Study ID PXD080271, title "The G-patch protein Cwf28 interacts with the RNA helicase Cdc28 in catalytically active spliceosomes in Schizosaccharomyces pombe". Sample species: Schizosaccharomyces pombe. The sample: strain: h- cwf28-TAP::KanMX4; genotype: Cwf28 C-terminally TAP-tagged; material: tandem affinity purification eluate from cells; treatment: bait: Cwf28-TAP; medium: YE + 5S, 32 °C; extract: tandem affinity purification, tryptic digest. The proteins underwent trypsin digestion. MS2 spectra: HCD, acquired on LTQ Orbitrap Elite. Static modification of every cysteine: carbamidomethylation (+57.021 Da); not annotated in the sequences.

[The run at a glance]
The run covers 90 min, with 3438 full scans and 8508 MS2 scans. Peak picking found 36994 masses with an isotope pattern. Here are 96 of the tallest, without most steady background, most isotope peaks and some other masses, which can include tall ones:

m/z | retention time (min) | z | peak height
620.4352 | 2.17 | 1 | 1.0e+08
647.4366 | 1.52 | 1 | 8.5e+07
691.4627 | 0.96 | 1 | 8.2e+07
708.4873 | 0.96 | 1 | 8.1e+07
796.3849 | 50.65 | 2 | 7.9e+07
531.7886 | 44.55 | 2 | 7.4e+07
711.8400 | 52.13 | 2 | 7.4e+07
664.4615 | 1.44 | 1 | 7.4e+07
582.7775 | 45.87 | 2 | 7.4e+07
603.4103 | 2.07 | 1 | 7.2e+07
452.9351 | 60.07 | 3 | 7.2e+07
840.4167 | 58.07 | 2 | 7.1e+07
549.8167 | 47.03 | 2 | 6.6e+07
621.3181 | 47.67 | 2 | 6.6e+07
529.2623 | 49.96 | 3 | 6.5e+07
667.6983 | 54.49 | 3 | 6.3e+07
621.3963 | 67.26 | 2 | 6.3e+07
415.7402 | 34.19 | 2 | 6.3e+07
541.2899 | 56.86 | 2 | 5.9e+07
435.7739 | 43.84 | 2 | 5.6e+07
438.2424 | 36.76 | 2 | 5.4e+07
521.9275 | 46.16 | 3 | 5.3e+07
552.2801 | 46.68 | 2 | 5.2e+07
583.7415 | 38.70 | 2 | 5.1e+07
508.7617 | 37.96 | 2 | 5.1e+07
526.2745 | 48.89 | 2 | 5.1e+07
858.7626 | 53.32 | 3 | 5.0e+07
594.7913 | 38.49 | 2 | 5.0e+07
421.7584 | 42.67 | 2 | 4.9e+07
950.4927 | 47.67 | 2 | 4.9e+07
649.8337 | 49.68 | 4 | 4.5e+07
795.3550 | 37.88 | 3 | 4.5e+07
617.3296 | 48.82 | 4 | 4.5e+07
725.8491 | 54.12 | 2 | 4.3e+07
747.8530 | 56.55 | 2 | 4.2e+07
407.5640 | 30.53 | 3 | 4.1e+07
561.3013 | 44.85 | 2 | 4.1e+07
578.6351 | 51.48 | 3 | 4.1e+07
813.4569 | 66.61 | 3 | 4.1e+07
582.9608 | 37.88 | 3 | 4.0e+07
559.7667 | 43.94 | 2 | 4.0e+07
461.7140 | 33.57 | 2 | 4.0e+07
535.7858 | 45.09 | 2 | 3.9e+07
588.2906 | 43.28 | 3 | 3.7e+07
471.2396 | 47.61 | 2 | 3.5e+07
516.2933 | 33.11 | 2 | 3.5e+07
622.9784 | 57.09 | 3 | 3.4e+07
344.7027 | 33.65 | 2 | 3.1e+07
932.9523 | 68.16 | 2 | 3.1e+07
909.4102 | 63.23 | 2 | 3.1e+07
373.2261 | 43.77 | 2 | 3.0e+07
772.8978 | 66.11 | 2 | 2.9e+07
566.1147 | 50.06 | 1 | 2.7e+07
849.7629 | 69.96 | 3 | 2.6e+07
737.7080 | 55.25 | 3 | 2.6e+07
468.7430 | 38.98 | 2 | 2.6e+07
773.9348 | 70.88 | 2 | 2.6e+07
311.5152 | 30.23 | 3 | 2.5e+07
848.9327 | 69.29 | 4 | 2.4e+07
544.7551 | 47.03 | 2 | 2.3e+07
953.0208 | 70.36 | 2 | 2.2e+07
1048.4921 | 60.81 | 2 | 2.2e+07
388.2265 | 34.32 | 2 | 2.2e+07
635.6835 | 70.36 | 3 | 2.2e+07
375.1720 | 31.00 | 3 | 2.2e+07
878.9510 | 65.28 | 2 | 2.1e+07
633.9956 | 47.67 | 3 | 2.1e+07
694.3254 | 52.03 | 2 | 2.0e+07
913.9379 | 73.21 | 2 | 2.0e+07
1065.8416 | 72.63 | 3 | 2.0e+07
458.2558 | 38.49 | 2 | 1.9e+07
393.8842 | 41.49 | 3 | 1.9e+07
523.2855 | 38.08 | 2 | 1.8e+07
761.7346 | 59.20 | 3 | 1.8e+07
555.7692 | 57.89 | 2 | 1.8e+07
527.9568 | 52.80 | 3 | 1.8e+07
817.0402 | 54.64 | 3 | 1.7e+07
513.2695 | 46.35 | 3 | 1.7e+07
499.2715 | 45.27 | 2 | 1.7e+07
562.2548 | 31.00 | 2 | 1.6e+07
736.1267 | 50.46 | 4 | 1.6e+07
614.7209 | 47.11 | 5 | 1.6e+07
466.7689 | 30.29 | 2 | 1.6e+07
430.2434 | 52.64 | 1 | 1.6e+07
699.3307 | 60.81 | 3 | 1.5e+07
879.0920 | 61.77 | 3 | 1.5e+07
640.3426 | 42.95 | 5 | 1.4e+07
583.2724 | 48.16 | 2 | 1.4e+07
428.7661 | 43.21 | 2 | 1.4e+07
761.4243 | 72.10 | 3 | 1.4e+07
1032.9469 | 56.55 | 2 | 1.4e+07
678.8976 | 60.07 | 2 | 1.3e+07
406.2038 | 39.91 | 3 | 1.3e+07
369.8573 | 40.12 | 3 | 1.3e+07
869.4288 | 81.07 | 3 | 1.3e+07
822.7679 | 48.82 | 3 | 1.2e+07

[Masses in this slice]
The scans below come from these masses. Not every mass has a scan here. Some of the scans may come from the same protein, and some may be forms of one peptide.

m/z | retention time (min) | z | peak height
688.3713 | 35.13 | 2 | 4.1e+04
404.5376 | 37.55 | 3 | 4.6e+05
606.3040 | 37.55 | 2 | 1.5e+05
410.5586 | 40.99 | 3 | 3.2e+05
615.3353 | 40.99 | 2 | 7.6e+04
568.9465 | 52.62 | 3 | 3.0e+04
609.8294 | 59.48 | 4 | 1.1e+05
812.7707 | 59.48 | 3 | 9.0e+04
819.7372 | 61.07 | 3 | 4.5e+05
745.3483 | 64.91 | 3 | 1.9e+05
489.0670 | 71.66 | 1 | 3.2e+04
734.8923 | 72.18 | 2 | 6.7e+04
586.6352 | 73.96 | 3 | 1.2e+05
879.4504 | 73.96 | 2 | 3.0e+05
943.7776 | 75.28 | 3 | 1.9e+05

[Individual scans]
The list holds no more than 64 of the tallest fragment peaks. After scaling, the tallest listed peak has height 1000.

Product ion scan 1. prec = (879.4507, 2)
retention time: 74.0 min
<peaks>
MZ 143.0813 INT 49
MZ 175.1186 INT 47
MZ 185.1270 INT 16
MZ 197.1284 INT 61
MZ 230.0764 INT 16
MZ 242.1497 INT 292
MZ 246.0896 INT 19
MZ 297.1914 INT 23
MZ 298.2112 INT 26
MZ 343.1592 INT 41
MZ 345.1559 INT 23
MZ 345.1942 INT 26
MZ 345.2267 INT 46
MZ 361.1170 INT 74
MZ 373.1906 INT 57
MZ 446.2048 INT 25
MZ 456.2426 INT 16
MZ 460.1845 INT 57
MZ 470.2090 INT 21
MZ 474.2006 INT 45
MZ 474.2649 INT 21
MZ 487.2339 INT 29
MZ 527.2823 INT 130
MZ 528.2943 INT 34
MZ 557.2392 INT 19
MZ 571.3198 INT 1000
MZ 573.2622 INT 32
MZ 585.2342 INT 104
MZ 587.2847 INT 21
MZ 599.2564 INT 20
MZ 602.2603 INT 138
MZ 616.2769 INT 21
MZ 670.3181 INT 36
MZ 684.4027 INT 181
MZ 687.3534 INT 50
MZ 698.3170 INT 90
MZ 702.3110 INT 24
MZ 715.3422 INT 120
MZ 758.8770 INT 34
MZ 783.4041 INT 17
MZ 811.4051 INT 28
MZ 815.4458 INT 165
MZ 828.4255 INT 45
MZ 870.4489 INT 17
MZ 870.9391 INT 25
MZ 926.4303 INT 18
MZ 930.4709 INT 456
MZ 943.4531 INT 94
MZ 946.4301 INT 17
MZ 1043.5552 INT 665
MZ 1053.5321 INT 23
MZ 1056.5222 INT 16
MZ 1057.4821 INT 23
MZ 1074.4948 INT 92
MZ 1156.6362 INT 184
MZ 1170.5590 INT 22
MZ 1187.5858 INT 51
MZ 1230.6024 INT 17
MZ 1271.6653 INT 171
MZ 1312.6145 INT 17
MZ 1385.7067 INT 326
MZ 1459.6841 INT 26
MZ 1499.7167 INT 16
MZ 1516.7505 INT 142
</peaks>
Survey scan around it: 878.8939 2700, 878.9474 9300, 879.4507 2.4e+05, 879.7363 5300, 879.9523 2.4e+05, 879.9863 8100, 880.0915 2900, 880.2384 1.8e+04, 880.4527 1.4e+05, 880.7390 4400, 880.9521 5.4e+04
Best hit: AAVMNDILDMIPEGIR (near certain)
From: Pre-mRNA-splicing factor spp42 (spp42, O14187)
Ions assigned:
143.0813 → b(2)
175.1186 → y(1)
230.0764 → internal ND
242.1497 → b(3)
246.0896 → internal MN
343.1592 → internal NDI
345.1559 → internal VMN
345.1942 → a(4)
345.2267 → y(3)
361.1170 → internal MND
373.1906 → b(4)
456.2426 → internal NDIL
460.1845 → internal VMND
470.2090 → b(5)-NH3
474.2006 → internal MNDI
474.2649 → y(4)
487.2339 → b(5)
571.3198 → y(5)
585.2342 → b(6)-NH3
602.2603 → b(6)
684.4027 → y(6)
687.3534 → a(7)
698.3170 → b(7)-NH3
715.3422 → b(7)
758.8770 → y(13) 2+
811.4051 → b(8)-NH3
815.4458 → y(7)
828.4255 → b(8)
870.4489 → precursor-H2O 2+
870.9391 → precursor-NH3 2+
926.4303 → b(9)-NH3
930.4709 → y(8)
943.4531 → b(9)
1043.5552 → y(9)
1074.4948 → b(10)
1156.6362 → y(10)
1170.5590 → b(11)-NH3
1187.5858 → b(11)
1271.6653 → y(11)
1385.7067 → y(12)
1499.7167 → y(13)-NH3
1516.7505 → y(13)

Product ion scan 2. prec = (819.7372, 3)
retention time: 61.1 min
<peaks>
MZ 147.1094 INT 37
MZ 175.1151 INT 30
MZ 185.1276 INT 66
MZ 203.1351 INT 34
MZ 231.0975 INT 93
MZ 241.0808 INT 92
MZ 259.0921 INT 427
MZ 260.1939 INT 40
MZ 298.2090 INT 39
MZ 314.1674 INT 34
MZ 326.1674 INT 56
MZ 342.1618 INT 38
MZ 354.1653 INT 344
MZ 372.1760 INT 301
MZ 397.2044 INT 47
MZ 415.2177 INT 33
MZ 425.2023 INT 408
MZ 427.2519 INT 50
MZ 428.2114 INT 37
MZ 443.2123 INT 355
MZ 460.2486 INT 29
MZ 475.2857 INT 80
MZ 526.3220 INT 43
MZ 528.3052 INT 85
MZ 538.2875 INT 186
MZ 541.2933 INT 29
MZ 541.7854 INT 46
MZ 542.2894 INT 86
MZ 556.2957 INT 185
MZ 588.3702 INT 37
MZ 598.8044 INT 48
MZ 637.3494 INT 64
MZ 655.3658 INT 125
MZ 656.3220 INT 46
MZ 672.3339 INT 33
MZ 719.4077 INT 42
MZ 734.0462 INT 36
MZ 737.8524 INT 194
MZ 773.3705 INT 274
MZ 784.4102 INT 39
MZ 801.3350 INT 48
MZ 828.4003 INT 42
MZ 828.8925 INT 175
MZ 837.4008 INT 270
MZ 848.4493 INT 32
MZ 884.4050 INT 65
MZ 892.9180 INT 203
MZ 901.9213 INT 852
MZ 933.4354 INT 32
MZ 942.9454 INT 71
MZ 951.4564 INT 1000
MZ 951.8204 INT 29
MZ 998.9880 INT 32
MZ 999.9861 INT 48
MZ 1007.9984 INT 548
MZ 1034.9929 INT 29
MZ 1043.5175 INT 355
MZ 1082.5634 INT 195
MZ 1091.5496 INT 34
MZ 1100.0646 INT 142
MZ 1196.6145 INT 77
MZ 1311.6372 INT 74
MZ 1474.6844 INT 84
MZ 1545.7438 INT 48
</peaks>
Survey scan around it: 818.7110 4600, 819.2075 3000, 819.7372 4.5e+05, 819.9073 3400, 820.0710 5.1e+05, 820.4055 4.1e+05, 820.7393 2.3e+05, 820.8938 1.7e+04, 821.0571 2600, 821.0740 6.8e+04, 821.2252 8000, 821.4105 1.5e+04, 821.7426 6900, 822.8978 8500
Best hit: EELALVEQAYDNPHEMLSQIK (near certain)
From: Pre-mRNA-splicing factor spp42 (spp42, O14187)
Ions assigned:
185.1276 → internal LA
231.0975 → a(2)
241.0808 → b(2)-H2O
259.0921 → b(2)
260.1939 → y(2)
354.1653 → b(3)-H2O
372.1760 → b(3)
415.2177 → a(4)
425.2023 → b(4)-H2O
427.2519 → internal ELAL
428.2114 → internal VEQA
443.2123 → b(4)
475.2857 → y(4)
528.3052 → a(5)
538.2875 → b(5)-H2O
541.7854 → y(9) 2+
556.2957 → b(5)
588.3702 → y(5)
598.8044 → y(10) 2+
637.3494 → b(6)-H2O
655.3658 → b(6)
656.3220 → y(11) 2+
719.4077 → y(6)
737.8524 → y(12) 2+
773.3705 → y(13) 2+
784.4102 → b(7)
828.4003 → y(14)-H2O 2+
828.8925 → y(14)-NH3 2+
837.4008 → y(14) 2+
848.4493 → y(7)
892.9180 → y(15)-H2O 2+
901.9213 → y(15) 2+
942.9454 → y(16)-NH3 2+
951.4564 → y(16) 2+
998.9880 → y(17)-H2O 2+
1007.9984 → y(17) 2+
1034.9929 → y(18)-NH3 2+
1043.5175 → y(18) 2+
1082.5634 → y(9)
1091.5496 → y(19)-NH3 2+
1100.0646 → y(19) 2+
1196.6145 → y(10)
1311.6372 → y(11)
1474.6844 → y(12)
1545.7438 → y(13)

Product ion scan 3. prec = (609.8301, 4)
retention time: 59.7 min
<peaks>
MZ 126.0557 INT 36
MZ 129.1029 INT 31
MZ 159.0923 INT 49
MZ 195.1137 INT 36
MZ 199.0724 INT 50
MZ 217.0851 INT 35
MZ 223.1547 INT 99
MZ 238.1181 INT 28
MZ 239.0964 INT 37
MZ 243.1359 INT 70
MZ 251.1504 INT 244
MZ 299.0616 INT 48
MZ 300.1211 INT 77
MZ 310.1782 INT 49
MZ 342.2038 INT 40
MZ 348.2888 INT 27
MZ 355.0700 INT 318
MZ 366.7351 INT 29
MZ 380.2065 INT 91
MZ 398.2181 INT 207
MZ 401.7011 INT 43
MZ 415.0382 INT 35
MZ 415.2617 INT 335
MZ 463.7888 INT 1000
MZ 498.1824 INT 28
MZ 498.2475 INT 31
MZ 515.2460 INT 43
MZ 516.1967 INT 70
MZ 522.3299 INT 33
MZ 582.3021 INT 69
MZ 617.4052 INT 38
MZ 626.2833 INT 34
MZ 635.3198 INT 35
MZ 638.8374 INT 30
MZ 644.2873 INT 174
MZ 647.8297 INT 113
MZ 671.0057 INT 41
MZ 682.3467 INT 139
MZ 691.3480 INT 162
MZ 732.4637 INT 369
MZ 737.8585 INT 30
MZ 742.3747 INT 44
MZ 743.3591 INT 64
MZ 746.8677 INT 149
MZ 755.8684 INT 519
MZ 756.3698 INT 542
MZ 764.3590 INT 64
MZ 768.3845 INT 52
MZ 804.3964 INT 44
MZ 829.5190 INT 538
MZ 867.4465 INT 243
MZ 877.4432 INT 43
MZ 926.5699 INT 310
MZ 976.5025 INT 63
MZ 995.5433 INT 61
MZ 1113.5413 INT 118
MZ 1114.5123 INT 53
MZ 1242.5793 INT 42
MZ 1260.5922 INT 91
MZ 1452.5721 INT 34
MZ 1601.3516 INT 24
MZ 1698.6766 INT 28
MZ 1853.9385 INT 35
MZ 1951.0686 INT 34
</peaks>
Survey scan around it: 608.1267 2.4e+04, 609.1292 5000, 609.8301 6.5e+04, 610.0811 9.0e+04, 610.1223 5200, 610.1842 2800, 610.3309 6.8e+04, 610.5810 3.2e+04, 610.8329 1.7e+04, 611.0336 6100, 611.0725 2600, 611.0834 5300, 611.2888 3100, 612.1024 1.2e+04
Best hit: HLFPSWVKPSDSEPPPLLVYK (near certain)
From: Pre-mRNA-splicing factor spp42 (spp42, O14187)
Ions assigned:
129.1029 → y(1)-H2O
159.0923 → imm(W)
195.1137 → internal PP
223.1547 → a(2)
251.1504 → b(2)
300.1211 → internal PSD
310.1782 → y(2)
366.7351 → y(6) 2+
380.2065 → b(3)-H2O
398.2181 → b(3)
415.2617 → y(7) 2+
463.7888 → y(8) 2+
516.1967 → internal PSDSE
522.3299 → y(4)
582.3021 → b(5)
617.4052 → internal PPPLLV
647.8297 → b(11) 2+
682.3467 → b(12)-H2O 2+
691.3480 → b(12) 2+
732.4637 → y(6)
746.8677 → b(13)-H2O 2+
755.8684 → b(13) 2+
756.3698 → b(13) 2+ 13C
768.3845 → b(6)
804.3964 → b(14) 2+
829.5190 → y(7)
867.4465 → b(7)
926.5699 → y(8)
995.5433 → b(8)

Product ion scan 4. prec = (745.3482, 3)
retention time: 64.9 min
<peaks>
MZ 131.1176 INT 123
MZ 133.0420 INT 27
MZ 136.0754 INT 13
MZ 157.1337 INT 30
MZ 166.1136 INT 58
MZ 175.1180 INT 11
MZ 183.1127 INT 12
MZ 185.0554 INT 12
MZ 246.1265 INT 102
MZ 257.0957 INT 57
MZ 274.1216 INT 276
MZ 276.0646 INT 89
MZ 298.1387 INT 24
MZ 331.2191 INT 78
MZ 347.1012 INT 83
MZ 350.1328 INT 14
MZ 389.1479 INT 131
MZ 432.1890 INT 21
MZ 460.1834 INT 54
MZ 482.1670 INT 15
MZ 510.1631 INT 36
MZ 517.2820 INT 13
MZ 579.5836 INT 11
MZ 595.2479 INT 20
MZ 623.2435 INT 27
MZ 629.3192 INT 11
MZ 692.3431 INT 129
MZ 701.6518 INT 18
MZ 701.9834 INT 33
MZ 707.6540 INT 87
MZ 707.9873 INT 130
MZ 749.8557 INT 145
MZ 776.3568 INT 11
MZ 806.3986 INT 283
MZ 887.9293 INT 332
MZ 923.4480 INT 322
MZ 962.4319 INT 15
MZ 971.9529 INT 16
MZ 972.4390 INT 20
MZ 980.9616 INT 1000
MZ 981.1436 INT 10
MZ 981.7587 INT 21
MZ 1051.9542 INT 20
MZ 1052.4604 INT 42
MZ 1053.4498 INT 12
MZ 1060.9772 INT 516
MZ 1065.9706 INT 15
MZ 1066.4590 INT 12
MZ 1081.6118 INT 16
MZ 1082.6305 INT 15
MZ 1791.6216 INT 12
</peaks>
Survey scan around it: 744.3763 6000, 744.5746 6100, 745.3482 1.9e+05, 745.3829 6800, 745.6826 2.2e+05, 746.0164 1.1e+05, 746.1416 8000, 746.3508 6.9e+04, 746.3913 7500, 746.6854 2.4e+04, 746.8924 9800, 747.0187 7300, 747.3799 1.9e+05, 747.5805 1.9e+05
Best hit: ICDAYLDQYLWFEADRR (near certain)
From: Pre-mRNA-splicing factor spp42 (spp42, O14187)
Ions assigned:
133.0420 → imm(C(cam))
136.0754 → imm(Y)
166.1136 → y(2) 2+
175.1180 → y(1)
246.1265 → a(2)
274.1216 → b(2)
276.0646 → internal CD
331.2191 → y(2)
347.1012 → internal CDA
350.1328 → internal DAY
389.1479 → b(3)
432.1890 → a(4)
460.1834 → b(4)
510.1631 → internal CDAY
517.2820 → y(4)
623.2435 → b(5)
692.3431 → y(10) 2+
707.6540 → y(16) 3+
707.9873 → y(16) 3+ 13C
749.8557 → y(11) 2+
806.3986 → y(12) 2+
887.9293 → y(13) 2+
923.4480 → y(14) 2+
971.9529 → y(15)-H2O 2+
972.4390 → y(15)-NH3 2+
980.9616 → y(15) 2+
1052.4604 → y(16)-NH3 2+
1060.9772 → y(16) 2+

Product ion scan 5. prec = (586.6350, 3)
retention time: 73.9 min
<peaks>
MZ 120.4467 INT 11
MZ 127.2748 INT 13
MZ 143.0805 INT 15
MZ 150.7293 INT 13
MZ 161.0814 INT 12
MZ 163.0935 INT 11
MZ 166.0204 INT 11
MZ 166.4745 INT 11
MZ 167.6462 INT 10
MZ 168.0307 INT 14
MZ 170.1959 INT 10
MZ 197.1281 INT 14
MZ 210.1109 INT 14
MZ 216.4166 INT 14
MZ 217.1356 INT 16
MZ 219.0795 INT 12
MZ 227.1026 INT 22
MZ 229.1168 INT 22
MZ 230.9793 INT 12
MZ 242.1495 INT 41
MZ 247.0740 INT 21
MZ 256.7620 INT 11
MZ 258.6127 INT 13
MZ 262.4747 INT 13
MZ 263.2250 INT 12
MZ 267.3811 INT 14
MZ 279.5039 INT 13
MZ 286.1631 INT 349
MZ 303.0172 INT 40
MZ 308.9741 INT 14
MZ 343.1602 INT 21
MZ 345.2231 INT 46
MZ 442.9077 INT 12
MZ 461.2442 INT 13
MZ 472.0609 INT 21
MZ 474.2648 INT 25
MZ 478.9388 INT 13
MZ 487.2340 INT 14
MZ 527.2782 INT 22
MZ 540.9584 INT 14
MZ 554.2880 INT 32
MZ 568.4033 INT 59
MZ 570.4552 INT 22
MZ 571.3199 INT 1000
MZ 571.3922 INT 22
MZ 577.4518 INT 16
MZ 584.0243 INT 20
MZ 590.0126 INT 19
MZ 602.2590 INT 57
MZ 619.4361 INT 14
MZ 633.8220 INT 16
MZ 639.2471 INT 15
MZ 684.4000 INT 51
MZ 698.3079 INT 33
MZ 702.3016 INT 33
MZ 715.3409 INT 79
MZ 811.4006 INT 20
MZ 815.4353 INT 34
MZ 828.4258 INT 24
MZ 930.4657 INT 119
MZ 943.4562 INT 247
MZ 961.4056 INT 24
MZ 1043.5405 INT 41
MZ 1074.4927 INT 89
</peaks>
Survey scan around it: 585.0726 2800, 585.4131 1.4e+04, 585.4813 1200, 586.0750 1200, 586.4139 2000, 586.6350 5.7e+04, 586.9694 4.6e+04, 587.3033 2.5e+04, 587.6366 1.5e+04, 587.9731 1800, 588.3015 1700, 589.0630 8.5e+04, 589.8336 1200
The same neutral mass as scan 1, in a different charge state and at about the same time. The peaks in common include scan 1's b(10), y(3), y(4), y(5), y(6), y(7), y(8) and y(9).
Best hit: AAVMNDILDMIPEGIR (near certain)
From: Pre-mRNA-splicing factor spp42 (spp42, O14187)
Ions assigned:
143.0805 → b(2)
219.0795 → internal DM-CO
227.1026 → internal PE
229.1168 → internal DI
242.1495 → b(3)
247.0740 → internal DM
286.1631 → y(5) 2+
343.1602 → internal NDI
345.2231 → y(3)
474.2648 → y(4)
487.2340 → b(5)
554.2880 → y(5)-NH3
571.3199 → y(5)
602.2590 → b(6)
684.4000 → y(6)
698.3079 → b(7)-NH3
715.3409 → b(7)
811.4006 → b(8)-NH3
815.4353 → y(7)
828.4258 → b(8)
930.4657 → y(8)
943.4562 → b(9)
1043.5405 → y(9)
1074.4927 → b(10)

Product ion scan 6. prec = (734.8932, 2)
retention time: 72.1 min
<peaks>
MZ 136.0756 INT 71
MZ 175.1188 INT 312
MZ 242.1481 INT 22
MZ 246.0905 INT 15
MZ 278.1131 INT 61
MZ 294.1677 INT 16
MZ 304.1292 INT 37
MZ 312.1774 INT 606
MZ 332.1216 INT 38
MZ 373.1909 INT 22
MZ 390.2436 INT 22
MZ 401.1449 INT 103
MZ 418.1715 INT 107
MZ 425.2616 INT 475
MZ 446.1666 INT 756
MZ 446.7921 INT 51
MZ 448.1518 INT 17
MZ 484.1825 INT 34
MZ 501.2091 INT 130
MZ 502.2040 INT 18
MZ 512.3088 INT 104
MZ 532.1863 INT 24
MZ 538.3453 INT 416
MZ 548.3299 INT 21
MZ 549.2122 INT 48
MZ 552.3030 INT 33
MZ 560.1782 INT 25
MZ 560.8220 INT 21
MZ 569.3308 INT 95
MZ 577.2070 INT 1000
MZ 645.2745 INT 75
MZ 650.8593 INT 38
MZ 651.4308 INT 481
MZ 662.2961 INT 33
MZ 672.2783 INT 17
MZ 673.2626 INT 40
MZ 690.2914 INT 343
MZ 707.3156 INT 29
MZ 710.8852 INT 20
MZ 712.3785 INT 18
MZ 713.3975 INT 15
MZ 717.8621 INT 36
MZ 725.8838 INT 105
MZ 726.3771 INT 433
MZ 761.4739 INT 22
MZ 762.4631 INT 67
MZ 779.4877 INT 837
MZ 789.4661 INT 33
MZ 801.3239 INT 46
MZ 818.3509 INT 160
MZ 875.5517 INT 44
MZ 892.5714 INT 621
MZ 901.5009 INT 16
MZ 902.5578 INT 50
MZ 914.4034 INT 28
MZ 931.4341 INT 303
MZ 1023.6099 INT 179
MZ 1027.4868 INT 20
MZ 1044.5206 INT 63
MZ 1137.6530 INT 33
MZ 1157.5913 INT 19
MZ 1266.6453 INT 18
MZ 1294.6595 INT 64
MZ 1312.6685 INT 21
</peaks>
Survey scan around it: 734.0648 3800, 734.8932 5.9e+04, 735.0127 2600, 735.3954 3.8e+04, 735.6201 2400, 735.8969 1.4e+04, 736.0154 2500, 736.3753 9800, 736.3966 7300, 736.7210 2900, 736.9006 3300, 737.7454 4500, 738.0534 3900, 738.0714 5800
Best hit: [Gln->pyro-Glu]-QGYNMLQLLIHR (near certain)
From: Pre-mRNA-splicing factor spp42 (spp42, O14187)
Ions assigned:
136.0756 → imm(Y)
175.1188 → y(1)
242.1481 → internal LQ
246.0905 → internal NM
278.1131 → internal YN
294.1677 → y(2)-H2O
304.1292 → a(3)
312.1774 → y(2)
332.1216 → b(3)
373.1909 → internal MLQ
390.2436 → y(6) 2+
418.1715 → a(4)
425.2616 → y(3)
446.1666 → b(4)
446.7921 → y(7) 2+
512.3088 → y(8) 2+
538.3453 → y(4)
549.2122 → a(5)
560.1782 → b(5)-NH3
560.8220 → y(9)-NH3 2+
569.3308 → y(9) 2+
577.2070 → b(5)
650.8593 → y(10) 2+
651.4308 → y(5)
662.2961 → a(6)
672.2783 → b(6)-H2O
673.2626 → b(6)-NH3
690.2914 → b(6)
725.8838 → precursor-H2O 2+
726.3771 → precursor-NH3 2+
762.4631 → y(6)-NH3
779.4877 → y(6)
801.3239 → b(7)-NH3
818.3509 → b(7)
875.5517 → y(7)-NH3
892.5714 → y(7)
914.4034 → b(8)-NH3
931.4341 → b(8)
1023.6099 → y(8)
1027.4868 → b(9)-NH3
1044.5206 → b(9)
1137.6530 → y(9)
1157.5913 → b(10)
1294.6595 → b(11)

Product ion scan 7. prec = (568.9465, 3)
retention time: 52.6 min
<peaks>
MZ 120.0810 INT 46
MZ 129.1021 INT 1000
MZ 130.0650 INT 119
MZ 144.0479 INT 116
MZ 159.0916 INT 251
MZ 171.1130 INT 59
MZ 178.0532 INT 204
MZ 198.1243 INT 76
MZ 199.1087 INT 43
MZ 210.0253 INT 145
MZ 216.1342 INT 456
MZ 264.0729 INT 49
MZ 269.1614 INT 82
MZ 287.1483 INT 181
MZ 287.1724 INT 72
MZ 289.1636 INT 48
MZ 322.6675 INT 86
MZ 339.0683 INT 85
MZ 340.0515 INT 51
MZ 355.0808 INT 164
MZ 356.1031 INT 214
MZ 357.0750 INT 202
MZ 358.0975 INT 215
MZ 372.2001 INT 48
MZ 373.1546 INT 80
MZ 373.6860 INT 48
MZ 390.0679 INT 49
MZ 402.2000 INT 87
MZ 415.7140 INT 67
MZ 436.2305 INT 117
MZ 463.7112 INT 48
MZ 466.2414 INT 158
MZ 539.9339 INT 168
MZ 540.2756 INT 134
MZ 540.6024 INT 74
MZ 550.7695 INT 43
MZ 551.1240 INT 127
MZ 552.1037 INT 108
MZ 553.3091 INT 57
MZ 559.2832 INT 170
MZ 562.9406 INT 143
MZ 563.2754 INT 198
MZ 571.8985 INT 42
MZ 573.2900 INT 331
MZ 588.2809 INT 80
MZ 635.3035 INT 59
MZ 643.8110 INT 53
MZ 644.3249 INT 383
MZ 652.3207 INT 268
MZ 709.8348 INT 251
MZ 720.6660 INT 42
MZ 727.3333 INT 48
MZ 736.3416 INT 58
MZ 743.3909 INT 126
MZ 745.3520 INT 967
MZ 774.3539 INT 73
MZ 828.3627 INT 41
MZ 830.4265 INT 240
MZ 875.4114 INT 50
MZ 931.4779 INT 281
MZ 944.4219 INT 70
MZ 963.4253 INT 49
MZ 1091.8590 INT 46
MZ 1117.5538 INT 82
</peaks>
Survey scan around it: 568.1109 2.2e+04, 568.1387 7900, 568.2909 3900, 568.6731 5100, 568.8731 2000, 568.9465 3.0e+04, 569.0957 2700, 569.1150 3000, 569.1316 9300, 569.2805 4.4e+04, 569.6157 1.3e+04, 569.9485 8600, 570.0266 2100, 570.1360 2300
Best hit: SKADWWTSVAHFNR (near certain)
From: Pre-mRNA-splicing factor spp42 (spp42, O14187)
Ions assigned:
120.0810 → imm(F)
159.0916 → imm(W)
171.1130 → internal VA
198.1243 → b(2)-H2O
199.1087 → b(2)-NH3
216.1342 → b(2)
269.1614 → b(3)-H2O
287.1483 → y(4) 2+
287.1724 → b(3)
289.1636 → y(2)
322.6675 → y(5) 2+
372.2001 → y(6) 2+
402.2000 → b(4)
415.7140 → y(7) 2+
436.2305 → y(3)
466.2414 → y(8) 2+
539.9339 → y(13) 3+
550.7695 → y(9)-NH3 2+
559.2832 → y(9) 2+
562.9406 → precursor-H2O 3+
563.2754 → precursor-NH3 3+
573.2900 → y(4)
588.2809 → b(5)
635.3035 → b(11) 2+
643.8110 → y(10)-NH3 2+
644.3249 → y(5)
652.3207 → y(10) 2+
709.8348 → y(11) 2+
736.3416 → y(12)-H2O 2+
743.3909 → y(6)
745.3520 → y(12) 2+
774.3539 → b(6)
830.4265 → y(7)
875.4114 → b(7)
931.4779 → y(8)
944.4219 → b(8)-H2O
1117.5538 → y(9)

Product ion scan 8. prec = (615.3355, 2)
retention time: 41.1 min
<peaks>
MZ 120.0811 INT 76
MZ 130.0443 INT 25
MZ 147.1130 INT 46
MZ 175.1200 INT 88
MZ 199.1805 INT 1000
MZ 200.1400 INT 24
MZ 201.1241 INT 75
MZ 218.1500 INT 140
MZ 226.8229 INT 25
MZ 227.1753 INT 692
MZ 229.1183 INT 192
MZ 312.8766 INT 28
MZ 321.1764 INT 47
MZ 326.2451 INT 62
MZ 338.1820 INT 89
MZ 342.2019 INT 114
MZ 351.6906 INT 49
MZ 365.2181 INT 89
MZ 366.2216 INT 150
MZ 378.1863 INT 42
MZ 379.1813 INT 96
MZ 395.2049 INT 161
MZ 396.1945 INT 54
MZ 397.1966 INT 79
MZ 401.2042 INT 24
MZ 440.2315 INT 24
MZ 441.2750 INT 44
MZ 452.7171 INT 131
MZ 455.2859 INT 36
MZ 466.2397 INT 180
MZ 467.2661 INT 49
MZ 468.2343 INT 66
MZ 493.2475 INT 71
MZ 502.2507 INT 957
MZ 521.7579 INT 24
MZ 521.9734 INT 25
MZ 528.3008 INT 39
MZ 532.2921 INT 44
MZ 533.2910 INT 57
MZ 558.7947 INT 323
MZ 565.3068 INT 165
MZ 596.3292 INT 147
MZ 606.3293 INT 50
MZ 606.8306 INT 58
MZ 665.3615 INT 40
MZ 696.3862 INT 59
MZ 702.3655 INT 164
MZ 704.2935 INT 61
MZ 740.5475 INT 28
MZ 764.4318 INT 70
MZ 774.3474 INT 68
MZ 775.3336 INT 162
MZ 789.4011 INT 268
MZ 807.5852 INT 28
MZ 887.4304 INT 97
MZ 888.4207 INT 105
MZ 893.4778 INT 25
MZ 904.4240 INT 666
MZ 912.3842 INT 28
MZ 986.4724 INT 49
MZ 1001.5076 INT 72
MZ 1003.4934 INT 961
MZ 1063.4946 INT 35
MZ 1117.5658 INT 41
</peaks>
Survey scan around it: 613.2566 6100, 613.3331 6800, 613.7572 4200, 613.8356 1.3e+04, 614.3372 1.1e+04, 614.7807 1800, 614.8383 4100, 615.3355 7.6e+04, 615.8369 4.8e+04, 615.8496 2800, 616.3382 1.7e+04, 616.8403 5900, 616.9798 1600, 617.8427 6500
Best hit: LIVDSHVQYR (near certain)
From: Pre-mRNA-splicing factor spp42 (spp42, O14187)
Ions assigned:
175.1200 → y(1)
199.1805 → a(2)
227.1753 → b(2)
326.2451 → b(3)
338.1820 → y(2)
351.6906 → y(5) 2+
395.2049 → y(6) 2+
441.2750 → b(4)
452.7171 → y(7) 2+
466.2397 → y(3)
493.2475 → y(8)-H2O 2+
502.2507 → y(8) 2+
528.3008 → b(5)
558.7947 → y(9) 2+
565.3068 → y(4)
606.3293 → precursor-H2O 2+
606.8306 → precursor-NH3 2+
665.3615 → b(6)
702.3655 → y(5)
764.4318 → b(7)
789.4011 → y(6)
904.4240 → y(7)
986.4724 → y(8)-NH3
1003.4934 → y(8)

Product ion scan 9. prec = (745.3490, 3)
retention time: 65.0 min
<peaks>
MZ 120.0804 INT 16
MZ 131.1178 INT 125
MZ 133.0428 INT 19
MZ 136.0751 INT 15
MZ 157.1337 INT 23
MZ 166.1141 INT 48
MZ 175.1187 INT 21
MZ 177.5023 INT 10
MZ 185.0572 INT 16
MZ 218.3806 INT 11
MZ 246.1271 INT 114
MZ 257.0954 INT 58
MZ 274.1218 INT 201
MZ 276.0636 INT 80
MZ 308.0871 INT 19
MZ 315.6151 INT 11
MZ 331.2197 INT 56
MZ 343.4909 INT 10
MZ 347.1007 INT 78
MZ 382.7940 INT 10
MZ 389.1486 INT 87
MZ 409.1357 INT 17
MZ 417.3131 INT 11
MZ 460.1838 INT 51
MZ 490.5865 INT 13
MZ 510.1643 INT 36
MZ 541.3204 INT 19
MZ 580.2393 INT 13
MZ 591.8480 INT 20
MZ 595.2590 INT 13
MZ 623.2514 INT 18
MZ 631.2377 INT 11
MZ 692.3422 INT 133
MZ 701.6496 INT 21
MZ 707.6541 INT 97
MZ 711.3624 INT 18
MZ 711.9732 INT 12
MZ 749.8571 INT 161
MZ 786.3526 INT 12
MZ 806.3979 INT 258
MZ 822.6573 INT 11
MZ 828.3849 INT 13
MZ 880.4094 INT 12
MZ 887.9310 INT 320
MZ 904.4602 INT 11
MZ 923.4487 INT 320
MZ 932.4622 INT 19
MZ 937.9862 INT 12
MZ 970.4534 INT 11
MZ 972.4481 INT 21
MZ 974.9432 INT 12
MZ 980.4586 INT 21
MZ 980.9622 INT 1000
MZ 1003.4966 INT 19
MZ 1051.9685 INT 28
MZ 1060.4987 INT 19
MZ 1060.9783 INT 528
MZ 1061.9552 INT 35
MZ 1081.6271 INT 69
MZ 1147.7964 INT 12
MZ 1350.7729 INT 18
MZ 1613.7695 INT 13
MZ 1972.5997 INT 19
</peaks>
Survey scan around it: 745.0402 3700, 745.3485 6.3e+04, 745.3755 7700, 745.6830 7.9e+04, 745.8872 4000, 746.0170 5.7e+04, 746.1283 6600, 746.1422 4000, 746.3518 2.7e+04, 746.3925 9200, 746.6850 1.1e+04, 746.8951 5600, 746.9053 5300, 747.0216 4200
Same precursor as scan 4 and at about the same time. Shared peaks include scan 4's y(10) 2+, y(11) 2+, y(12) 2+, y(13) 2+, y(14) 2+, y(15) 2+, y(16) 2+ and y(16) 3+.
Best hit: ICDAYLDQYLWFEADRR (near certain)
From: Pre-mRNA-splicing factor spp42 (spp42, O14187)
Ions assigned:
120.0804 → imm(F)
133.0428 → imm(C(cam))
136.0751 → imm(Y)
166.1141 → y(2) 2+
175.1187 → y(1)
246.1271 → a(2)
274.1218 → b(2)
276.0636 → internal CD
331.2197 → y(2)
347.1007 → internal CDA
389.1486 → b(3)
460.1838 → b(4)
510.1643 → internal CDAY
623.2514 → b(5)
692.3422 → y(10) 2+
707.6541 → y(16) 3+
749.8571 → y(11) 2+
806.3979 → y(12) 2+
887.9310 → y(13) 2+
923.4487 → y(14) 2+
972.4481 → y(15)-NH3 2+
980.9622 → y(15) 2+
1051.9685 → y(16)-H2O 2+
1060.9783 → y(16) 2+

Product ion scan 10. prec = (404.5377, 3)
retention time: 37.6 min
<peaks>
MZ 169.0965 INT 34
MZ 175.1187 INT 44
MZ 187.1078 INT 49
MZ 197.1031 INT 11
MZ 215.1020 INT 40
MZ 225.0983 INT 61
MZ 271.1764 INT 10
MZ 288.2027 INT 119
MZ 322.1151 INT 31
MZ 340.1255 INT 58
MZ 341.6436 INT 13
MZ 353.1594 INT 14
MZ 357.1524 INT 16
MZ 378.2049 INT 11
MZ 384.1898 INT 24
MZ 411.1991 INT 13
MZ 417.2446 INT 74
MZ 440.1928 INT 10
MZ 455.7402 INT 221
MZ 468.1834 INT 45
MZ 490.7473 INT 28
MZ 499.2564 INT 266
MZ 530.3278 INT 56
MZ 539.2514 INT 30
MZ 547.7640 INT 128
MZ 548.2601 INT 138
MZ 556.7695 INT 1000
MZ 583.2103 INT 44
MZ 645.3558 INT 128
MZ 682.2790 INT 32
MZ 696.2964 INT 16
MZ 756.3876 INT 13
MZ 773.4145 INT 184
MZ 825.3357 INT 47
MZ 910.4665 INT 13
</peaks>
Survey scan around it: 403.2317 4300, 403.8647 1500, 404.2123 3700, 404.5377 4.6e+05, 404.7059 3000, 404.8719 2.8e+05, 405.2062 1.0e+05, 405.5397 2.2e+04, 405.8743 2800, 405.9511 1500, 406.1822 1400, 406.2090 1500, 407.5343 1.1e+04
Best hit: VDSHQDLELR (near certain)
From: Pre-mRNA-splicing factor spp42 (spp42, O14187)
Ions assigned:
175.1187 → y(1)
187.1078 → a(2)
197.1031 → internal SH-CO
215.1020 → b(2)
225.0983 → internal SH
271.1764 → y(2)-NH3
288.2027 → y(2)
322.1151 → internal DSH-H2O
340.1255 → internal DSH
341.6436 → b(6) 2+
353.1594 → internal SHQ
378.2049 → y(6)-H2O 2+
417.2446 → y(3)
455.7402 → y(7) 2+
468.1834 → internal DSHQ
490.7473 → y(8)-NH3 2+
499.2564 → y(8) 2+
530.3278 → y(4)
547.7640 → y(9)-H2O 2+
548.2601 → y(9)-NH3 2+
556.7695 → y(9) 2+
645.3558 → y(5)
682.2790 → b(6)
756.3876 → y(6)-NH3
773.4145 → y(6)
910.4665 → y(7)

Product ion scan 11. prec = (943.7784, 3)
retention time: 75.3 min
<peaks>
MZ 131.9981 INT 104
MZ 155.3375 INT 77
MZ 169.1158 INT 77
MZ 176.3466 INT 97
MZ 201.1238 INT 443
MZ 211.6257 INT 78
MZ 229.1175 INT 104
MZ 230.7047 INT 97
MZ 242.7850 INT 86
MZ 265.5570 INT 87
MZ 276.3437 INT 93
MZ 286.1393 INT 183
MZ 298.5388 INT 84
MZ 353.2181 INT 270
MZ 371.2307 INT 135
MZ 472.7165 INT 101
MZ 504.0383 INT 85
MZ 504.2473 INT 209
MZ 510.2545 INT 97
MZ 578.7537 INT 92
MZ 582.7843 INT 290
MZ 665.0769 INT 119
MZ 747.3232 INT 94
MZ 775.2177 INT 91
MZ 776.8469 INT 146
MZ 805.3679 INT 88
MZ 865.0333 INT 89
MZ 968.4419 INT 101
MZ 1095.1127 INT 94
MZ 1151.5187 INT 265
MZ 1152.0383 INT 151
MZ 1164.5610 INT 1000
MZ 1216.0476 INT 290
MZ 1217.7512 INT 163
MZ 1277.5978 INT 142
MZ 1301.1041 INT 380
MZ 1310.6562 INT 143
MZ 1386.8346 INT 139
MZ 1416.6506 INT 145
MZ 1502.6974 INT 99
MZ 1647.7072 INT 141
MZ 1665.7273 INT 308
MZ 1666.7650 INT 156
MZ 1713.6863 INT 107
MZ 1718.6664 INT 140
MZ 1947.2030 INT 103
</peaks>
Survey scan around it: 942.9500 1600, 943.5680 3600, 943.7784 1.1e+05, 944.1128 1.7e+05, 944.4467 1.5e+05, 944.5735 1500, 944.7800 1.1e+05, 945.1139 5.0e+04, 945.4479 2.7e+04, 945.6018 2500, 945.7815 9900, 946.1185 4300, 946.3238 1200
Best hit: EVGIEFMDMYSHLIPVYSVDPMEK (very likely)
From: Pre-mRNA-splicing factor spp42 (spp42, O14187)
Ions assigned:
201.1238 → a(2)
229.1175 → b(2)
286.1393 → b(3)
504.2473 → y(4)
510.2545 → b(5)-H2O
582.7843 → y(10) 2+
776.8469 → b(13) 2+
805.3679 → y(7)
968.4419 → y(8)
1151.5187 → y(19) 2+
1164.5610 → y(10)
1216.0476 → y(20) 2+
1277.5978 → b(22) 2+
1301.1041 → y(22) 2+

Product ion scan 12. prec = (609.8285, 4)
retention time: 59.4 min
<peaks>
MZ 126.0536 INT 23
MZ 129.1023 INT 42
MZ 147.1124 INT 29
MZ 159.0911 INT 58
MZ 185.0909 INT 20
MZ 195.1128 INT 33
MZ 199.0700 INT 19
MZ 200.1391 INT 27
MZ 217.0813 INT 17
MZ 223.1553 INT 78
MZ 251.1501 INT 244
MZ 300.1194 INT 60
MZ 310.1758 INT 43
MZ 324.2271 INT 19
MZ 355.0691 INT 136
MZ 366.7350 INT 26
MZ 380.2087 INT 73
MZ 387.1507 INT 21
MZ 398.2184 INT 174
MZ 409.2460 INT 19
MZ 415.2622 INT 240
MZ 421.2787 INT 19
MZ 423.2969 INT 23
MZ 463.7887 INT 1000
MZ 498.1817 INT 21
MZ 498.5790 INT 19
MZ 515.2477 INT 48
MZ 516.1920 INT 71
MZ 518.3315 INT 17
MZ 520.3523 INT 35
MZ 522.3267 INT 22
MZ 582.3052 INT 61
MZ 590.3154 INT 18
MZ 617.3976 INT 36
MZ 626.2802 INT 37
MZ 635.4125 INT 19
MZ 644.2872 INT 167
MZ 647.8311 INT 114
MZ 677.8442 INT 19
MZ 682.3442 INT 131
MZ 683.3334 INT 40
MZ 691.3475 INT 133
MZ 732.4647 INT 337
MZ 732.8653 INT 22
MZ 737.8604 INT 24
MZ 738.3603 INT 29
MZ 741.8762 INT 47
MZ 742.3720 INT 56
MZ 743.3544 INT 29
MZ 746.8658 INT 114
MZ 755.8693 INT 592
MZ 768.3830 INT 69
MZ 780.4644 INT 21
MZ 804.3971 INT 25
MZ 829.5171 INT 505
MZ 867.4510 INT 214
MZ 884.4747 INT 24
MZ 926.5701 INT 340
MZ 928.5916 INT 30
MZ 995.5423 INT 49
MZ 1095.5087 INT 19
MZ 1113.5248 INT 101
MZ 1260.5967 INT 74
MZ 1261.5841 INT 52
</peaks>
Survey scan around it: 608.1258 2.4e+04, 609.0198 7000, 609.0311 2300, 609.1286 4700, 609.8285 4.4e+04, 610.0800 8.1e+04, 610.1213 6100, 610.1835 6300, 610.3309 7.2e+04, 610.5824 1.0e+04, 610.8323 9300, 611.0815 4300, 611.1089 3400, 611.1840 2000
The same precursor as scan 3 and at about the same time. The peaks in common include scan 3's y(2), y(4), y(6), y(6) 2+, y(7), y(7) 2+, y(8) and y(8) 2+.
Best hit: HLFPSWVKPSDSEPPPLLVYK (near certain)
From: Pre-mRNA-splicing factor spp42 (spp42, O14187)
Ions assigned:
129.1023 → y(1)-H2O
147.1124 → y(1)
159.0911 → imm(W)
185.0909 → internal PS
195.1128 → internal PP
199.0700 → internal SE-H2O
217.0813 → internal SE
223.1553 → a(2)
251.1501 → b(2)
300.1194 → internal PSD
310.1758 → y(2)
324.2271 → internal PLL
366.7350 → y(6) 2+
380.2087 → b(3)-H2O
387.1507 → internal PSDS
398.2184 → b(3)
409.2460 → y(3)
415.2622 → y(7) 2+
421.2787 → internal PPLL
423.2969 → internal PLLV
463.7887 → y(8) 2+
516.1920 → internal PSDSE
518.3315 → internal PPPLL
520.3523 → internal PPLLV
522.3267 → y(4)
582.3052 → b(5)
590.3154 → b(10) 2+
617.3976 → internal PPPLLV
635.4125 → y(5)
647.8311 → b(11) 2+
682.3442 → b(12)-H2O 2+
691.3475 → b(12) 2+
732.4647 → y(6)
746.8658 → b(13)-H2O 2+
755.8693 → b(13) 2+
768.3830 → b(6)
804.3971 → b(14) 2+
829.5171 → y(7)
867.4510 → b(7)
926.5701 → y(8)
995.5423 → b(8)

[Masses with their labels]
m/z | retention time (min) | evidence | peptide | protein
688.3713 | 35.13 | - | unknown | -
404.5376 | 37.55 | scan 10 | VDSHQDLELR | spp42
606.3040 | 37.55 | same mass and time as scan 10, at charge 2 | VDSHQDLELR | spp42
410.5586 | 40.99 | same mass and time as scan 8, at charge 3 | LIVDSHVQYR | spp42
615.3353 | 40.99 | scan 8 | LIVDSHVQYR | spp42
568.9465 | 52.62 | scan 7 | SKADWWTSVAHFNR | spp42
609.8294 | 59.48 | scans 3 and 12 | HLFPSWVKPSDSEPPPLLVYK | spp42
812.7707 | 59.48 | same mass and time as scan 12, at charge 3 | HLFPSWVKPSDSEPPPLLVYK | spp42
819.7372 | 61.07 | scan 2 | EELALVEQAYDNPHEMLSQIK | spp42
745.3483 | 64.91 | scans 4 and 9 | ICDAYLDQYLWFEADRR | spp42
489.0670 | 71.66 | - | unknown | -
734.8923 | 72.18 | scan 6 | [Gln->pyro-Glu]-QGYNMLQLLIHR | spp42
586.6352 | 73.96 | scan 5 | AAVMNDILDMIPEGIR | spp42
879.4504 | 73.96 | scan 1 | AAVMNDILDMIPEGIR | spp42
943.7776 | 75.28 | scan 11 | EVGIEFMDMYSHLIPVYSVDPMEK | spp42

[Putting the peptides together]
- Scans 1, 2, 3, 4, 5, 6, 7, 8, 9, 10, 11 and 12: 9 peptides of Pre-mRNA-splicing factor spp42 (spp42, O14187). These scans cover residues 522-533, 579-588, 700-725, 768-781, 885-905 and 916-977 of its 2363 residues.